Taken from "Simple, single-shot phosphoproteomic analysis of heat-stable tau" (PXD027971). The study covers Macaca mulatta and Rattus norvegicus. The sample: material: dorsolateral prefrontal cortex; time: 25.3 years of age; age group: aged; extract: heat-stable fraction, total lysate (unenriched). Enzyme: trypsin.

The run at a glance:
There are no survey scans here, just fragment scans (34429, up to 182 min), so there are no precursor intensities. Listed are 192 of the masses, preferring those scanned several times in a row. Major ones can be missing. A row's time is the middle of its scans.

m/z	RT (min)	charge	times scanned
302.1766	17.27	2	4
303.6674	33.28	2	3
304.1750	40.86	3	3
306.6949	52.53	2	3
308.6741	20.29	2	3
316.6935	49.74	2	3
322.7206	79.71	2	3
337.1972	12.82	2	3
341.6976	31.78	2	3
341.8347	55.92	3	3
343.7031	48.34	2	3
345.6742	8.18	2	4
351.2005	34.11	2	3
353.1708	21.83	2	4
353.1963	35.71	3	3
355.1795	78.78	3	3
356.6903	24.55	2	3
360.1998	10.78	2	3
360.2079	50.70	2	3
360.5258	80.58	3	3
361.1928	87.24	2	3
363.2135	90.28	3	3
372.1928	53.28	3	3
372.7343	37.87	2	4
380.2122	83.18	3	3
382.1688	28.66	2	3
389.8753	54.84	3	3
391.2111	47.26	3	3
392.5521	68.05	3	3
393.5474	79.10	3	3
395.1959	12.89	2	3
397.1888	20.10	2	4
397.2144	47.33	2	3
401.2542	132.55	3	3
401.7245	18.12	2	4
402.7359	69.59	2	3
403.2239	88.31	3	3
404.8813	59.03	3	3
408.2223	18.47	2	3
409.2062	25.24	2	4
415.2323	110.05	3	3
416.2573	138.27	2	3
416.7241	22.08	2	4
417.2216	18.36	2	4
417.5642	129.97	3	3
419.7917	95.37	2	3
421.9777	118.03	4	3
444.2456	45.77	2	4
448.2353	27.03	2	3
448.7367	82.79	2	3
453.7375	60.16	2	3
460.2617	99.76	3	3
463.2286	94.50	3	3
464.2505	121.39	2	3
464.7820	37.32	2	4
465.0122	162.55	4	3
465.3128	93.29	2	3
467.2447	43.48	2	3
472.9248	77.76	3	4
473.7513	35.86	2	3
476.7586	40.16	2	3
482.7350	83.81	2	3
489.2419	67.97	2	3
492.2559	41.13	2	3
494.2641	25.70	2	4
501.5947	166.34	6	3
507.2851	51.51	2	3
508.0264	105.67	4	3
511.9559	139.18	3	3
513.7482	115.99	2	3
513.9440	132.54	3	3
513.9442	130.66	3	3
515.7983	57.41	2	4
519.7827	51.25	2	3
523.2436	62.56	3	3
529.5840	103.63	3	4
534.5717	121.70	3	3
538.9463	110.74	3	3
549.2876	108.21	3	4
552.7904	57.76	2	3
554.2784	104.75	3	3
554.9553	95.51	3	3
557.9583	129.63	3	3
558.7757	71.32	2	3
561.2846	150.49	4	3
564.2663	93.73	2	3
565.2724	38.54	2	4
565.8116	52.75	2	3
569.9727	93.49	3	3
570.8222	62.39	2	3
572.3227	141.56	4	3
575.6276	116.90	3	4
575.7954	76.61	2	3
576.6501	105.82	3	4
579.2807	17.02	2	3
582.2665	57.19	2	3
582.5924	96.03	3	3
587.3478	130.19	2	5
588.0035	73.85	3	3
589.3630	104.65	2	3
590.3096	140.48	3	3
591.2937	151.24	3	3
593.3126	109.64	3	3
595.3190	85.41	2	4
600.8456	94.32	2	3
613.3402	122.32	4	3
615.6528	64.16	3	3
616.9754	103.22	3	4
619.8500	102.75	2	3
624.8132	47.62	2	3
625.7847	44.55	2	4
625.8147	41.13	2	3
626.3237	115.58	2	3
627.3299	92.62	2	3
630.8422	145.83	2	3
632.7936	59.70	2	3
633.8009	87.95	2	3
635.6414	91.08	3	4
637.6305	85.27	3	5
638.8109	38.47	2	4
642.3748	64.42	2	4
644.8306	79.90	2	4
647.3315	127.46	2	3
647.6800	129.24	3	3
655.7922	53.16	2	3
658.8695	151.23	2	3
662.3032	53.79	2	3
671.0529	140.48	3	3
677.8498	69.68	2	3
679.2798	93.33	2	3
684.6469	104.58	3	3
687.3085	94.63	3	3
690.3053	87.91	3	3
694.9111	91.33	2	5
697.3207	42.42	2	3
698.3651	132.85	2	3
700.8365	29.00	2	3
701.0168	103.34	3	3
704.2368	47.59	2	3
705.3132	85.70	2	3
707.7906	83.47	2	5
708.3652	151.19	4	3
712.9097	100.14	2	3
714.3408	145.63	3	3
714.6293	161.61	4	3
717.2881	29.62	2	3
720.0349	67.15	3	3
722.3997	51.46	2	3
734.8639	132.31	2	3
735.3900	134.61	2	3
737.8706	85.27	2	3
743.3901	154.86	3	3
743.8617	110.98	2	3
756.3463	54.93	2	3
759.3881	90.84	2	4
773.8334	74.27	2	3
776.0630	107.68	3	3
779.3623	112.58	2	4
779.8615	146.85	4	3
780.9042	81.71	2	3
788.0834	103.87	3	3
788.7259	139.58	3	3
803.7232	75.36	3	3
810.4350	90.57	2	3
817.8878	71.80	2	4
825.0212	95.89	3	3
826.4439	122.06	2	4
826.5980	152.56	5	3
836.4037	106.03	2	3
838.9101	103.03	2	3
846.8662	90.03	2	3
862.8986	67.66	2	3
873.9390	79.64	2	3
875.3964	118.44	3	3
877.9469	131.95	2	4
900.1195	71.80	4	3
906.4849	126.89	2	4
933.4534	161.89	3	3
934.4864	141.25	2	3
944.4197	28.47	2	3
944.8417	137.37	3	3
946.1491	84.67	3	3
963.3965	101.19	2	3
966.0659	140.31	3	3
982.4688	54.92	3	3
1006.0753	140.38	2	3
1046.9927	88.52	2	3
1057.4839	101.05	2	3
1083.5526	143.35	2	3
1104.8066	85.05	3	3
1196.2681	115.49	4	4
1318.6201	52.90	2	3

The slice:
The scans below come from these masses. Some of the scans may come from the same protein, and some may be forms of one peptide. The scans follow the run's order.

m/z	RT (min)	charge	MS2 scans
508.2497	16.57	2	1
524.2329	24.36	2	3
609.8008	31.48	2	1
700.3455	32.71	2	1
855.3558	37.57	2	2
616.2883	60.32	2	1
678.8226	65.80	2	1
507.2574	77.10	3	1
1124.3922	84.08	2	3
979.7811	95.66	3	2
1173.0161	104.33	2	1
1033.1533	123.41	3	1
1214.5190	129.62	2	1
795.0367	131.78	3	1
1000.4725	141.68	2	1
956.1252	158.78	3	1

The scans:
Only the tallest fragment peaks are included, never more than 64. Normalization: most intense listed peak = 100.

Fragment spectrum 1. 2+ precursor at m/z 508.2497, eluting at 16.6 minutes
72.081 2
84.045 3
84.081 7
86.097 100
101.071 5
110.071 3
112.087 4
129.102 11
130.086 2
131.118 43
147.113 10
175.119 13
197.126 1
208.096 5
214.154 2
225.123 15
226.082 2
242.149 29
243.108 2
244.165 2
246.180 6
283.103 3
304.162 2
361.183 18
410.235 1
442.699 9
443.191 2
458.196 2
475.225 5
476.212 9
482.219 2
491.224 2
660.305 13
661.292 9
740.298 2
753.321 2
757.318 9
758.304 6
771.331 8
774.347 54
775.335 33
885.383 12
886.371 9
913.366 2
Interpreted peaks: y1+ +R = 175.119 | y2+ +E = 304.162 | y3+ +G = 361.183 | y4+ +N = 475.225 | y6+ +GQ = 660.305 | y7+ +N = 774.347 | b2+ +LQ = 242.149 | y4-NH3+ = 458.196 | y7-NH3+ = 757.318 | y8-NH3+ = 885.383 | y8-H2O++ = 442.699 | y8-NH3++ = 443.191 | b2-NH3+ = 225.123 | a2+ = 214.154 | QN internal = 243.108 | immonium E-H2O = 84.045 | immonium L/I = 86.097 | immonium Q = 101.071 | immonium R-NH3 = 112.087
Peptide call: LQNGQNGER, 99%
Source protein: Secretogranin-2 (SCG2, F6ZTY9)

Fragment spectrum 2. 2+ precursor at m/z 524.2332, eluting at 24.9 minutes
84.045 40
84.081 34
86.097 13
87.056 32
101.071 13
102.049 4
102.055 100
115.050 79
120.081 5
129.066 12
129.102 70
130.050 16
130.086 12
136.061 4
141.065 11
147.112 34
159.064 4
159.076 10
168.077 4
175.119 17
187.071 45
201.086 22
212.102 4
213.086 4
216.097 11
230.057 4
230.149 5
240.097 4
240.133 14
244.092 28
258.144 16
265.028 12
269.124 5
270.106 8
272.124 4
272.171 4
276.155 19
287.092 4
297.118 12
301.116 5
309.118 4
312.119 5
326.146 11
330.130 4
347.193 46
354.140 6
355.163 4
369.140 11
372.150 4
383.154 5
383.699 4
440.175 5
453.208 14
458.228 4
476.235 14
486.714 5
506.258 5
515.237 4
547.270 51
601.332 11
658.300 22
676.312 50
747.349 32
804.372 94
Interpreted peaks: y1+ +K = 147.112 | y2+ +E = 276.155 | y3+ +A = 347.193 | y4+ +E = 476.235 | y5+ +A = 547.270 | y6+ +E = 676.312 | y7+ +A = 747.349 | y8+ +G = 804.372 | b2+ +GG = 115.050 | b3+ +E = 244.092 | b4+ +G = 301.116 | b5+ +A = 372.150 | y1-H2O+ = 129.102 | y1-NH3+ = 130.086 | y2-H2O+ = 258.144 | y4-H2O+ = 458.228 | y6-H2O+ = 658.300 | y10-H2O++ = 486.714 | b5-H2O+ = 354.140 | a2+ = 87.056 | a3+ = 216.097 | GA-CO internal = 101.071 | GA internal = 129.066 | GE-CO internal = 159.076 | GE internal = 187.071 | AE internal = 201.086 | AEA internal = 272.124 | EAE-H2O internal = 312.119 | EAE internal = 330.130 | immonium E-H2O = 84.045 | immonium K-NH3 = 84.081 | immonium E = 102.055
Peptide call: GGEGAEAEAEK, 99%
Source protein: Metallothionein (MT3, F7C8V1)

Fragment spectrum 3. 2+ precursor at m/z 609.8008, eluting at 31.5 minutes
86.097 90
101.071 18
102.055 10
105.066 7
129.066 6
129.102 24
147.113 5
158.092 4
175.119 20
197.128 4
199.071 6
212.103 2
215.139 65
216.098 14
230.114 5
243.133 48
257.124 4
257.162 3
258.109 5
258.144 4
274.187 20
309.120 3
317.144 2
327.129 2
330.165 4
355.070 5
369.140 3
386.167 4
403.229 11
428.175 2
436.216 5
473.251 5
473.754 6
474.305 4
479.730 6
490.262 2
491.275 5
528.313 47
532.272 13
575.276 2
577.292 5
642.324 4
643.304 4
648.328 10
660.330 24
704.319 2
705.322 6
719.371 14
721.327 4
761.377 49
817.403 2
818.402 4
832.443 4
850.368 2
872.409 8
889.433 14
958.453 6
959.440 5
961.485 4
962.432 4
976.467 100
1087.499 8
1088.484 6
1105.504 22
Interpreted peaks: y1+ +R = 175.119 | y2+ +V = 274.187 | y3+ +E = 403.229 | y4+ +E = 532.272 | y5+ +Q = 660.330 | y6+ +T = 761.377 | y7+ +Q = 889.433 | y8+ +S = 976.467 | y9+ +E = 1105.504 | b2+ +IE = 243.133 | b3+ +S = 330.165 | y1-NH3+ = 158.092 | y2-NH3+ = 257.162 | y5-H2O+ = 642.324 | y5-NH3+ = 643.304 | y7-NH3+ = 872.409 | y7-H2O++ = 436.216 | y8-H2O+ = 958.453 | y8-NH3+ = 959.440 | y8-H2O++ = 479.730 | y9-H2O+ = 1087.499 | y9-NH3+ = 1088.484 | a2+ = 215.139 | QT-H2O internal = 212.103 | SQ internal = 216.098 | QT internal = 230.114 | QE internal = 258.109 | SQT internal = 317.144 | immonium L/I = 86.097 | immonium Q = 101.071 | immonium E = 102.055
Peptide call: IESQTQEEVR, 99%
Source protein: Secretogranin-2 (SCG2, F6ZTY9)

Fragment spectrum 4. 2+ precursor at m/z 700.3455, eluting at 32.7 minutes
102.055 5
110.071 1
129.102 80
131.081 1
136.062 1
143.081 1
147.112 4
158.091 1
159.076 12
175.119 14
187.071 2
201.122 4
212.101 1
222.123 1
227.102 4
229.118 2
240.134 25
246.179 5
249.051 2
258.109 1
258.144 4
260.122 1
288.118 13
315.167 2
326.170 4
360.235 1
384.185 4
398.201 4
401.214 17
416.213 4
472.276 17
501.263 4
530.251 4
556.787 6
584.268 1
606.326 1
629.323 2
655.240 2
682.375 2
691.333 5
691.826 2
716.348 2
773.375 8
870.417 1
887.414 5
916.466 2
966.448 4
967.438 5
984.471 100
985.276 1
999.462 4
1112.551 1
Interpreted peaks: y1+ +R = 175.119 | y3+ +PE = 401.214 | y4+ +E = 530.251 | y5+ +V = 629.323 | y6+ +S = 716.348 | y7+ +G = 773.375 | y8+ +N = 887.414 | y9+ +P = 984.471 | y10+ +K = 1112.551 | y10++ = 556.787 | b2+ +TG = 159.076 | b3+ +E = 288.118 | b4+ +K = 416.213 | b9+ = 870.417 | b10+ +E = 999.462 | y1-NH3+ = 158.091 | y3-NH3+ = 384.185 | y9-H2O+ = 966.448 | y9-NH3+ = 967.438 | b4-H2O+ = 398.201 | a2+ = 131.081 | a3+ = 260.122 | precursor-H2O++ = 691.333 | precursor-NH3++ = 691.826 | GE internal = 187.071 | VE-CO internal = 201.122 | PN internal = 212.101 | EP internal = 227.102 | VE internal = 229.118 | EK-H2O internal = 240.134 | EK internal = 258.144 | GEK internal = 315.167 | VEP internal = 326.170 | PNGSVE internal = 584.268 | immonium E = 102.055
Peptide call: TGEKPNGSVEPER, 99%
Source protein: Secretogranin-2 (SCG2, F6ZTY9)

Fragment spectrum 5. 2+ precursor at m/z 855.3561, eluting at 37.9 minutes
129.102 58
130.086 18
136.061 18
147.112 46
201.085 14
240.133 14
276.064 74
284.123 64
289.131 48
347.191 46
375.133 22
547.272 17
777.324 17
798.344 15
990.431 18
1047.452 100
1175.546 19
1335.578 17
Against scan 2, the neutral mass is about 662.25 Da heavier. Recurring here: that scan's y1+, y3+ and y5+.
Interpreted peaks: y1+ +K = 147.112 | y3+ +AE = 347.191 | y5+ +AE = 547.272 | y10+ = 990.431 | y11+ +G = 1047.452 | y12+ +K = 1175.546 | y13+ +C(+57.02) = 1335.578 | b2+ +DC(+57.02) = 276.064 | b3+ +V = 375.133 | y1-H2O+ = 129.102 | y1-NH3+ = 130.086 | AE internal = 201.085 | C(+57.02)K internal = 289.131
Peptide call: DC(+57.02)VC(+57.02)KGGEGAEAEAEK, 99%
Source protein: Metallothionein (MT3, F7C8V1)

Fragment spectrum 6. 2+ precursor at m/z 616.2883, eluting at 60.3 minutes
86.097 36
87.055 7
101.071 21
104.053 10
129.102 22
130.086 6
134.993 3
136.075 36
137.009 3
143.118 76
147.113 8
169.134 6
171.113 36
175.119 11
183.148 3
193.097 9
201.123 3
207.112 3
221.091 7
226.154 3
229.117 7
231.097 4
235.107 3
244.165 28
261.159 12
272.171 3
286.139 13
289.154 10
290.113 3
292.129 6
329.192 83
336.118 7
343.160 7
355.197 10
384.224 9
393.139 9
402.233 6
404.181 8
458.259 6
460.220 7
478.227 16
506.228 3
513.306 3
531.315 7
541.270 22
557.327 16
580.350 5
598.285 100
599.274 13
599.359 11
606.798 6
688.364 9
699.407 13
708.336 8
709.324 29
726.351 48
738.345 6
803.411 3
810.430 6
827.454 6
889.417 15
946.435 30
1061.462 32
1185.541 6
Interpreted peaks: y1+ +R = 175.119 | y2+ +P = 272.171 | y3+ +G = 329.192 | y5+ +PD = 541.270 | y7+ +QG = 726.351 | y8+ +Y = 889.417 | y9+ +G = 946.435 | y10+ +D = 1061.462 | b2+ +GL = 171.113 | b3+ +D = 286.139 | b4+ +G = 343.160 | b5+ +Y = 506.228 | y7-H2O+ = 708.336 | y7-NH3+ = 709.324 | a2+ = 143.118 | a5+ = 478.227 | GY-CO internal = 193.097 | LD-CO internal = 201.123 | GY internal = 221.091 | LD internal = 229.117 | YQ internal = 292.129 | DGY internal = 336.118 | immonium L/I = 86.097 | immonium Q = 101.071 | immonium Y = 136.075
Peptide call: GLDGYQGPDGPR, 99%
Source protein: Collagen type IV alpha 2 chain (COL4A2, F6XFH9)
Further peaks fit a co-eluting peptide: KTEVVMNSQQTPVGTPK/3 at m/z 615.32, with y1+ = 147.113 | y2+ = 244.165 | y4+ = 402.233 | b4+ = 458.259 | b5+ = 557.327 | b6+ = 688.364 | y7+ = 699.407 | y8+ = 827.454

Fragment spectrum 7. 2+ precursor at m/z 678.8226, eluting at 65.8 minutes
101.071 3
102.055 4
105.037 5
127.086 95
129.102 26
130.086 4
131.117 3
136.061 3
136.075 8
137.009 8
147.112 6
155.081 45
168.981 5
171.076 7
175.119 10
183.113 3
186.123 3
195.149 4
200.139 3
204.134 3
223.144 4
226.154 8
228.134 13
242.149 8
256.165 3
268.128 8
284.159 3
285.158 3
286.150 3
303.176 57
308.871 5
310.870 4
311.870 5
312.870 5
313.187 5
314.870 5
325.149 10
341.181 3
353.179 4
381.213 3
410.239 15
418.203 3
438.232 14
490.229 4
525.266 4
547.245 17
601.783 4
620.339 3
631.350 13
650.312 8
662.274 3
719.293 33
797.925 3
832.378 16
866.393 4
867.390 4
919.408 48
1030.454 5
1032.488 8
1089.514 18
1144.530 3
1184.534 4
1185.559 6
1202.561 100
Interpreted peaks: y1+ +R = 175.119 | y2+ +Q = 303.176 | y3+ +D = 418.203 | y4+ +E = 547.245 | y5+ +D = 662.274 | y6+ +G = 719.293 | y7+ +I = 832.378 | y8+ +S = 919.408 | y9+ +L = 1032.488 | y10+ +G = 1089.514 | y11+ +P(+15.99) = 1202.561 | y11++ = 601.783 | y12++ +P = 650.312 | b2+ +GP = 155.081 | b3+ +P(+15.99) = 268.128 | b4+ +G = 325.149 | b5+ +L = 438.232 | b6+ +S = 525.266 | y2-NH3+ = 286.150 | b7-H2O+ = 620.339 | a2+ = 127.086 | a5+ = 410.239 | P(+15.99)G internal = 171.076 | P(+15.99)GL internal = 284.159 | PP(+15.99)GL internal = 381.213 | immonium Q = 101.071 | immonium E = 102.055
Peptide call: GPP(+15.99)GLSIGDEDQR, 90%
Source protein: Collagen type IV alpha 2 chain (COL4A2, F6XFH9)

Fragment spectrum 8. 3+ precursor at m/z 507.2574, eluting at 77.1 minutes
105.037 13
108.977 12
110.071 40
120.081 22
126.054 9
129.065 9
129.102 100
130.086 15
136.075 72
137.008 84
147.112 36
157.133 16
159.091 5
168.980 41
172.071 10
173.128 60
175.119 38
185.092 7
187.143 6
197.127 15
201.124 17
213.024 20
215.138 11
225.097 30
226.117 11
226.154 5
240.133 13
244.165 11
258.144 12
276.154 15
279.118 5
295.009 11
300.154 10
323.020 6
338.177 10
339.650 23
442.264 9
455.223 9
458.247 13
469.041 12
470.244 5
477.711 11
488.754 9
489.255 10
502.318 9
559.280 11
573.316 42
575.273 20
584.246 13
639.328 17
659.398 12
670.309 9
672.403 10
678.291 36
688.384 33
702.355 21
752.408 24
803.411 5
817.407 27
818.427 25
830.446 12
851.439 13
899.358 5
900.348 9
Interpreted peaks: none made
Peptide call: not identified

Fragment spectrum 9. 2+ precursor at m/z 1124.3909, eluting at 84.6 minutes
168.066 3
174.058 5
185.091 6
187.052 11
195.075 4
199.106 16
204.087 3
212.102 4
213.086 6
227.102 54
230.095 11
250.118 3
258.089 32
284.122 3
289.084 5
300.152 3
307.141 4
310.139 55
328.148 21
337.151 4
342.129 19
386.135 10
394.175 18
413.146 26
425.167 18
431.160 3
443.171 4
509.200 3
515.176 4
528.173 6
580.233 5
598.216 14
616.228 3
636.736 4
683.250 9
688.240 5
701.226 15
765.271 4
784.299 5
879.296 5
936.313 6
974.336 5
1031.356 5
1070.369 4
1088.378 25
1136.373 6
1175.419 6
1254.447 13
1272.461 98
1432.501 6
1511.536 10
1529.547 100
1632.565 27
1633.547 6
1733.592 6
Interpreted peaks: y2+ +C(+57.02)K = 307.141 | y3+ +S = 394.175 | y4+ +D = 509.200 | y5+ +A = 580.233 | y9+ = 1088.378 | b2+ +DP = 213.086 | b3+ +E = 342.129 | b4+ +T = 443.171 | y9-H2O+ = 1070.369 | y14-NH3++ = 765.271 | b2-H2O+ = 195.075 | b4-H2O+ = 425.167 | a2+ = 185.091
Peptide call: DPETC(+57.02)PC(+57.02)PSGGSC(+57.02)TC(+57.02)ADSC(+57.02)K selected as M+2, 90%
Source protein: Metallothionein (MT3, F7C8V1)

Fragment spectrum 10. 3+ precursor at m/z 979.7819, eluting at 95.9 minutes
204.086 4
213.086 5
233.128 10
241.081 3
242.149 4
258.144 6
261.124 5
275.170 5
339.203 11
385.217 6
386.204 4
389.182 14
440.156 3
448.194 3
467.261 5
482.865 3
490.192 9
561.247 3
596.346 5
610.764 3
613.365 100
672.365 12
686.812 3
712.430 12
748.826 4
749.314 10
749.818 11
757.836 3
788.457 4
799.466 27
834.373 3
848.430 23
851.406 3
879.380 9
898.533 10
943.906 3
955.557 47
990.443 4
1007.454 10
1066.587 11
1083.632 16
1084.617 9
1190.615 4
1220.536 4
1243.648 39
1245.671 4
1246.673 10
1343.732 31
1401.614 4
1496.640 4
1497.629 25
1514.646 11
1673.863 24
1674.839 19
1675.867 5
Interpreted peaks: y2+ +QK = 275.170 | y5+ +PLQ = 613.365 | y6+ +V = 712.430 | y7+ +S = 799.466 | y8+ +V = 898.533 | y9+ +G = 955.557 | y11+ +YQ = 1246.673 | y12+ +P = 1343.732 | y12++ = 672.365 | b7+ = 851.406 | y2-NH3+ = 258.144 | y3-H2O+ = 385.217 | y3-NH3+ = 386.204 | y5-NH3+ = 596.346 | y10-NH3+ = 1066.587 | b4-NH3+ = 448.194 | b7-NH3+ = 834.373 | b9-H3PO4+ = 1007.454 | b13-H3PO4+ = 1496.640 | b13-H3PO4++ = 748.826 | PD internal = 213.086 | PY-CO internal = 233.128 | LQ internal = 242.149 | PY internal = 261.124 | PLQ internal = 339.203 | PYQ internal = 389.182 | PLQQ internal = 467.261 | PDYN internal = 490.192
Peptide call: QQAHKEESS(+79.97)PDYNPYQGVSVPLQQK, 70%; else QQAHKEES(+79.97)SPDYNPYQGVSVPLQQK, 20%
Source protein: Secretogranin-2 (SCG2, F6ZTY9)

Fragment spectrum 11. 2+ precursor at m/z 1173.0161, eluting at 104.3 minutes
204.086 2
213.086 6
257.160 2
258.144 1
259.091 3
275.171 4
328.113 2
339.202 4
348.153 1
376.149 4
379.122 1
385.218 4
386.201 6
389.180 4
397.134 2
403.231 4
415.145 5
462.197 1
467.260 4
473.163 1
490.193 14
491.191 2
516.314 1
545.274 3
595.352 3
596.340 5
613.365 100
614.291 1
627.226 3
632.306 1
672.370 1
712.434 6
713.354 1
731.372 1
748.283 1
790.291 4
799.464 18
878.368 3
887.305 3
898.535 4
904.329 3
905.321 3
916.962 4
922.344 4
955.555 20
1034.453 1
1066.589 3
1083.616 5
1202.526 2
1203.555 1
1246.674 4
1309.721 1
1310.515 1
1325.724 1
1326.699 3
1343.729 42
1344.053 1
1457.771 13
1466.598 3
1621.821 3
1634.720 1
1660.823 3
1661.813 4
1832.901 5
Interpreted peaks: y2+ +QK = 275.171 | y3+ +Q = 403.231 | y4+ +L = 516.314 | y5+ +P = 613.365 | y6+ +V = 712.434 | y7+ +S = 799.464 | y8+ +V = 898.535 | y9+ +G = 955.555 | y10+ +Q = 1083.616 | y11+ +Y = 1246.674 | y12+ +P = 1343.729 | y12++ = 672.370 | y13+ +N = 1457.771 | y16+ +PDY = 1832.901 | y16++ = 916.962 | b2+ +EE = 259.091 | y2-H2O+ = 257.160 | y2-NH3+ = 258.144 | y3-H2O+ = 385.218 | y3-NH3+ = 386.201 | y5-NH3+ = 596.340 | y10-NH3+ = 1066.589 | y12-H2O+ = 1325.724 | y12-NH3+ = 1326.699 | b3-H2O+ = 328.113 | b4-H3PO4+ = 415.145 | b6-H3PO4+ = 627.226 | b7-H3PO4+ = 790.291 | b8-H3PO4+ = 904.329 | PD internal = 213.086 | PLQ internal = 339.202 | PDY internal = 376.149 | PYQ internal = 389.180 | PLQQ internal = 467.260 | PDYN internal = 490.193 | PYQGV internal = 545.274 | PYQGVS internal = 632.306
Peptide call: EESS(+79.97)PDYNPYQGVSVPLQQK, 70%; else EES(+79.97)SPDYNPYQGVSVPLQQK, 30%
Source protein: Secretogranin-2 (SCG2, F6ZTY9)

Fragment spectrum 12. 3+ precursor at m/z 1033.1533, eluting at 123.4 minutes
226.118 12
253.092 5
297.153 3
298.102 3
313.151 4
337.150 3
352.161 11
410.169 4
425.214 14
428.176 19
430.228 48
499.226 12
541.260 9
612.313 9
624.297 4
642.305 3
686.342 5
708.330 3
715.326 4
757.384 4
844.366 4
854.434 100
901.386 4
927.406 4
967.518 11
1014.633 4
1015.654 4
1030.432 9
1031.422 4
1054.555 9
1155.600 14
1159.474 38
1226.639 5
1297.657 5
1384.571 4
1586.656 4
Interpreted peaks: y4+ = 430.228 | y7+ +GAQ = 686.342 | y8+ +A = 757.384 | y9+ +P = 854.434 | y10+ +I = 967.518 | y11+ +S = 1054.555 | y12+ +T = 1155.600 | y13+ +A = 1226.639 | y14+ +A = 1297.657 | b2+ +DH = 253.092 | b3+ +V = 352.161 | b4+ +F = 499.226 | b5+ +L = 612.313 | b6+ +C = 715.326 | b7+ +E = 844.366 | b8+ +G = 901.386 | b9+ +E = 1030.432 | b10+ +E = 1159.474 | b12+ +PQ = 1384.571 | b14+ +SD = 1586.656 | y5-NH3+ = 541.260 | b17-H2O++ = 927.406 | PQ internal = 226.118 | AQP internal = 297.153 | PQS internal = 313.151 | PAGAQ internal = 425.214 | PQSD internal = 428.176 | PQSDLT internal = 642.305
Peptide call: DHVFLCEGEEPQSDLTAATSIPAGAQPGEK, 99%
Source protein: Jupiter microtubule associated homolog 2 (EGK_12348, G7NQS7)

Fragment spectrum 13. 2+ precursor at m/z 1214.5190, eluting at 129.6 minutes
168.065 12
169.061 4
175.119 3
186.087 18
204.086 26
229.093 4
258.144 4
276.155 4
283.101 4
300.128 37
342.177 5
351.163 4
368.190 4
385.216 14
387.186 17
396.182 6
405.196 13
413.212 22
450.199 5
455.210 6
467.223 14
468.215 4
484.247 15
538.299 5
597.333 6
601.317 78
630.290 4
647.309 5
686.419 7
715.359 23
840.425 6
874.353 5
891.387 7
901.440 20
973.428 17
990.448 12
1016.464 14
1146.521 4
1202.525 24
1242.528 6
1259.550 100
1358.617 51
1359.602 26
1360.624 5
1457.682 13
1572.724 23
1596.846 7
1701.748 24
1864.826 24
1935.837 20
Interpreted peaks: y2+ +EK = 276.155 | y3+ +E = 405.196 | y5+ +PV = 601.317 | y6+ +N = 715.359 | y7+ +W = 901.440 | y8+ +D = 1016.464 | y10+ +GE = 1202.525 | y11+ +G = 1259.550 | y12+ +V = 1358.617 | y13+ +V = 1457.682 | y14+ +D = 1572.724 | y15+ +E = 1701.748 | b2+ +AN = 186.087 | b3+ +N = 300.128 | b4+ +I = 413.212 | b5+ +A = 484.247 | y2-H2O+ = 258.144 | y3-H2O+ = 387.186 | y11-NH3+ = 1242.528 | b2-NH3+ = 169.061 | b3-NH3+ = 283.101 | b4-NH3+ = 396.182 | b5-NH3+ = 467.223 | a4+ = 385.216 | NN internal = 229.093 | NNI internal = 342.177 | PVEE internal = 455.210
Peptide call: ANNIAY(+79.97)EDVVGGEDWNPVEEK, 99%
Source protein: Secretogranin-2 (SCG2, F6ZTY9)

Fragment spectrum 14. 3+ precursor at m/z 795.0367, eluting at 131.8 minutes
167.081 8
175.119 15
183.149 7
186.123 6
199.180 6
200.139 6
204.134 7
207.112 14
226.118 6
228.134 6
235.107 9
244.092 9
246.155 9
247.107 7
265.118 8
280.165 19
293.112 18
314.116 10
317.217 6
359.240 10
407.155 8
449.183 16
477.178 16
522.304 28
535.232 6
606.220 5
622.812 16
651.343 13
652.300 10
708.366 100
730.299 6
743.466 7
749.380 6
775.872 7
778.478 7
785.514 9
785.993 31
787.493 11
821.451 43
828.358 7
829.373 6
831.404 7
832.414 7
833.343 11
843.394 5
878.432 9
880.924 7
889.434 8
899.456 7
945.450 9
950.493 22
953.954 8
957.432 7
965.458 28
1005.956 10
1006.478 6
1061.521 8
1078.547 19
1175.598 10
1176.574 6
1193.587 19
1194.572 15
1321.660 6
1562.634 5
Interpreted peaks: y1+ +R = 175.119 | y2+ +A = 246.155 | y3+ +L = 359.240 | y4+ +Y = 522.304 | y5+ +E = 651.343 | y6+ +G = 708.366 | y7+ +L = 821.451 | y8+ +E = 950.493 | y9+ +Q = 1078.547 | y10+ +D = 1193.587 | y11+ +K = 1321.660 | y13++ +ND = 775.872 | y14++ +L = 832.414 | y15++ +N = 889.434 | y16++ +E = 953.954 | b3+ +(-17.03)-QMA = 314.116 | b4+ +Y = 477.178 | b5+ +E = 606.220 | b7+ +NL = 833.343 | b13+ = 1562.634 | y9-NH3+ = 1061.521 | y15-NH3++ = 880.924 | y16-NH3++ = 945.450 | a4+ = 449.183 | NL-CO internal = 200.139 | AY-CO internal = 207.112 | NL internal = 228.134 | AY internal = 235.107 | EN internal = 244.092 | YE-CO internal = 265.118 | YE internal = 293.112 | YEN internal = 407.155
Peptide call: (-17.03)-QMAYENLNDKDQELGEYLAR, 99%
Source protein: Secretogranin-2 (SCG2, F6ZTY9)

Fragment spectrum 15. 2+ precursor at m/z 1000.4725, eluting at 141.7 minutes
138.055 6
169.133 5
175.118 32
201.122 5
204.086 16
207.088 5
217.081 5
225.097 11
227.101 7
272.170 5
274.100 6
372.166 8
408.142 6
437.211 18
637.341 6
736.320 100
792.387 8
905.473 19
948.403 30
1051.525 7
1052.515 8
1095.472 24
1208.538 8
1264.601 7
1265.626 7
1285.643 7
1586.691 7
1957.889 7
Interpreted peaks: y1+ +R = 175.118 | y3+ +FD = 437.211 | y6+ +PSD = 736.320 | y8+ +PD = 948.403 | y9+ +F = 1095.472 | y10+ +I = 1208.538 | y13+ +SYQ = 1586.691 | b7+ = 792.387 | b8+ +I = 905.473 | b9+ +F = 1052.515 | b11+ +PD = 1264.601 | b2-NH3+ = 227.101 | LS internal = 201.122
Peptide call: KDGLSYQIFPDPSDFDR, 90%
Source protein: Protein LBH (EGK_05195, G7N9R7)

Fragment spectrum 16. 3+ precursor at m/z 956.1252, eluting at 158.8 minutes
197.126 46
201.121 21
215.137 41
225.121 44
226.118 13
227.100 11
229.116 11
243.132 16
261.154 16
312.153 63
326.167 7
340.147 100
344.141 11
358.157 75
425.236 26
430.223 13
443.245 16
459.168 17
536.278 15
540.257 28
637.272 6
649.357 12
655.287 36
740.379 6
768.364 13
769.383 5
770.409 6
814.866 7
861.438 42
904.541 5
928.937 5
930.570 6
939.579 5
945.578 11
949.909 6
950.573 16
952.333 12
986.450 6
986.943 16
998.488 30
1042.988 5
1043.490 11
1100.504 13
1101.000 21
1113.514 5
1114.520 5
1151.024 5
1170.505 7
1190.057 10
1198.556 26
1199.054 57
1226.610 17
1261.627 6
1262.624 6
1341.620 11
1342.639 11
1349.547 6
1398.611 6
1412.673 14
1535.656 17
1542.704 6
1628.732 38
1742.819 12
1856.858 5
Interpreted peaks: y2+ +NK = 261.154 | y4+ +FQ = 536.278 | y5+ +L = 649.357 | y7+ +PD = 861.438 | y8+ +H = 998.488 | y9+ +D = 1113.514 | y10+ +L = 1226.610 | y11+ +D = 1341.620 | y12+ +A = 1412.673 | y14+ +SE = 1628.732 | y14++ = 814.866 | y16+ +DI = 1856.858 | y16++ = 928.937 | y17++ +D = 986.450 | y18++ +L = 1042.988 | y19++ +D = 1100.504 | y21++ +PV = 1198.556 | b2+ +EL = 243.132 | b3+ +D = 358.157 | y21-NH3++ = 1190.057 | b2-H2O+ = 225.121 | b3-H2O+ = 340.147 | a2+ = 215.137 | PV internal = 197.126 | IS internal = 201.121 | LD internal = 229.116 | PVD internal = 312.153 | DLP internal = 326.167 | DLD internal = 344.141 | DLPV internal = 425.236 | DLDD internal = 459.168 | PVDLDD internal = 655.287 | y18++ iso1 = 1043.490 | y19++ iso1 = 1101.000 | y9+ iso1 = 1114.520 | y21++ iso1 = 1199.054
Peptide call: ELDLPVDLDDISEADLDHPDLFQNK, 99%
Source protein: Secretogranin-2 (SCG2, F6ZTY9)

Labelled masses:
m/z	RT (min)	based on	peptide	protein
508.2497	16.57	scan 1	LQNGQNGER	SCG2
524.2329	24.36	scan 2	GGEGAEAEAEK	MT3
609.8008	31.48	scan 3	IESQTQEEVR	SCG2
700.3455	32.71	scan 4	TGEKPNGSVEPER	SCG2
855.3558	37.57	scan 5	DC(+57.02)VC(+57.02)KGGEGAEAEAEK	MT3
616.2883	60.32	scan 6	GLDGYQGPDGPR	COL4A2
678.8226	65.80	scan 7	GPP(+15.99)GLSIGDEDQR	COL4A2
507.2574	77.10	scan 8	no label	-
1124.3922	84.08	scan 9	DPETC(+57.02)PC(+57.02)PSGGSC(+57.02)TC(+57.02)ADSC(+57.02)K selected as M+2	MT3
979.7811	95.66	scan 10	QQAHKEESS(+79.97)PDYNPYQGVSVPLQQK (site uncertain)	SCG2
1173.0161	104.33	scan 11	EESS(+79.97)PDYNPYQGVSVPLQQK (site uncertain)	SCG2
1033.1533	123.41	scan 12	DHVFLCEGEEPQSDLTAATSIPAGAQPGEK	Jupiter microtubule associated homolog 2 (G7NQS7)
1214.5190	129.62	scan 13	ANNIAY(+79.97)EDVVGGEDWNPVEEK	SCG2
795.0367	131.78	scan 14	(-17.03)-QMAYENLNDKDQELGEYLAR	SCG2
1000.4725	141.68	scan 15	KDGLSYQIFPDPSDFDR	Protein LBH (G7N9R7)
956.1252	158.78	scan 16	ELDLPVDLDDISEADLDHPDLFQNK	SCG2

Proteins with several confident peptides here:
- Scans 1, 3, 4, 10, 11, 13, 14 and 16: 8 peptides of Secretogranin-2 (SCG2, F6ZTY9). These scans cover residues 67-91, 236-266, 326-334, 371-408 and 491-510 of its 617 residues.
- Scans 2, 5 and 9: 3 peptides of Metallothionein (MT3, F7C8V1). These scans cover residues 2-21 and 48-63 of its 68 residues.
- Scans 6 and 7: 2 peptides of Collagen type IV alpha 2 chain (COL4A2, F6XFH9). These scans cover residues 323-334 and 414-426 of its 1739 residues.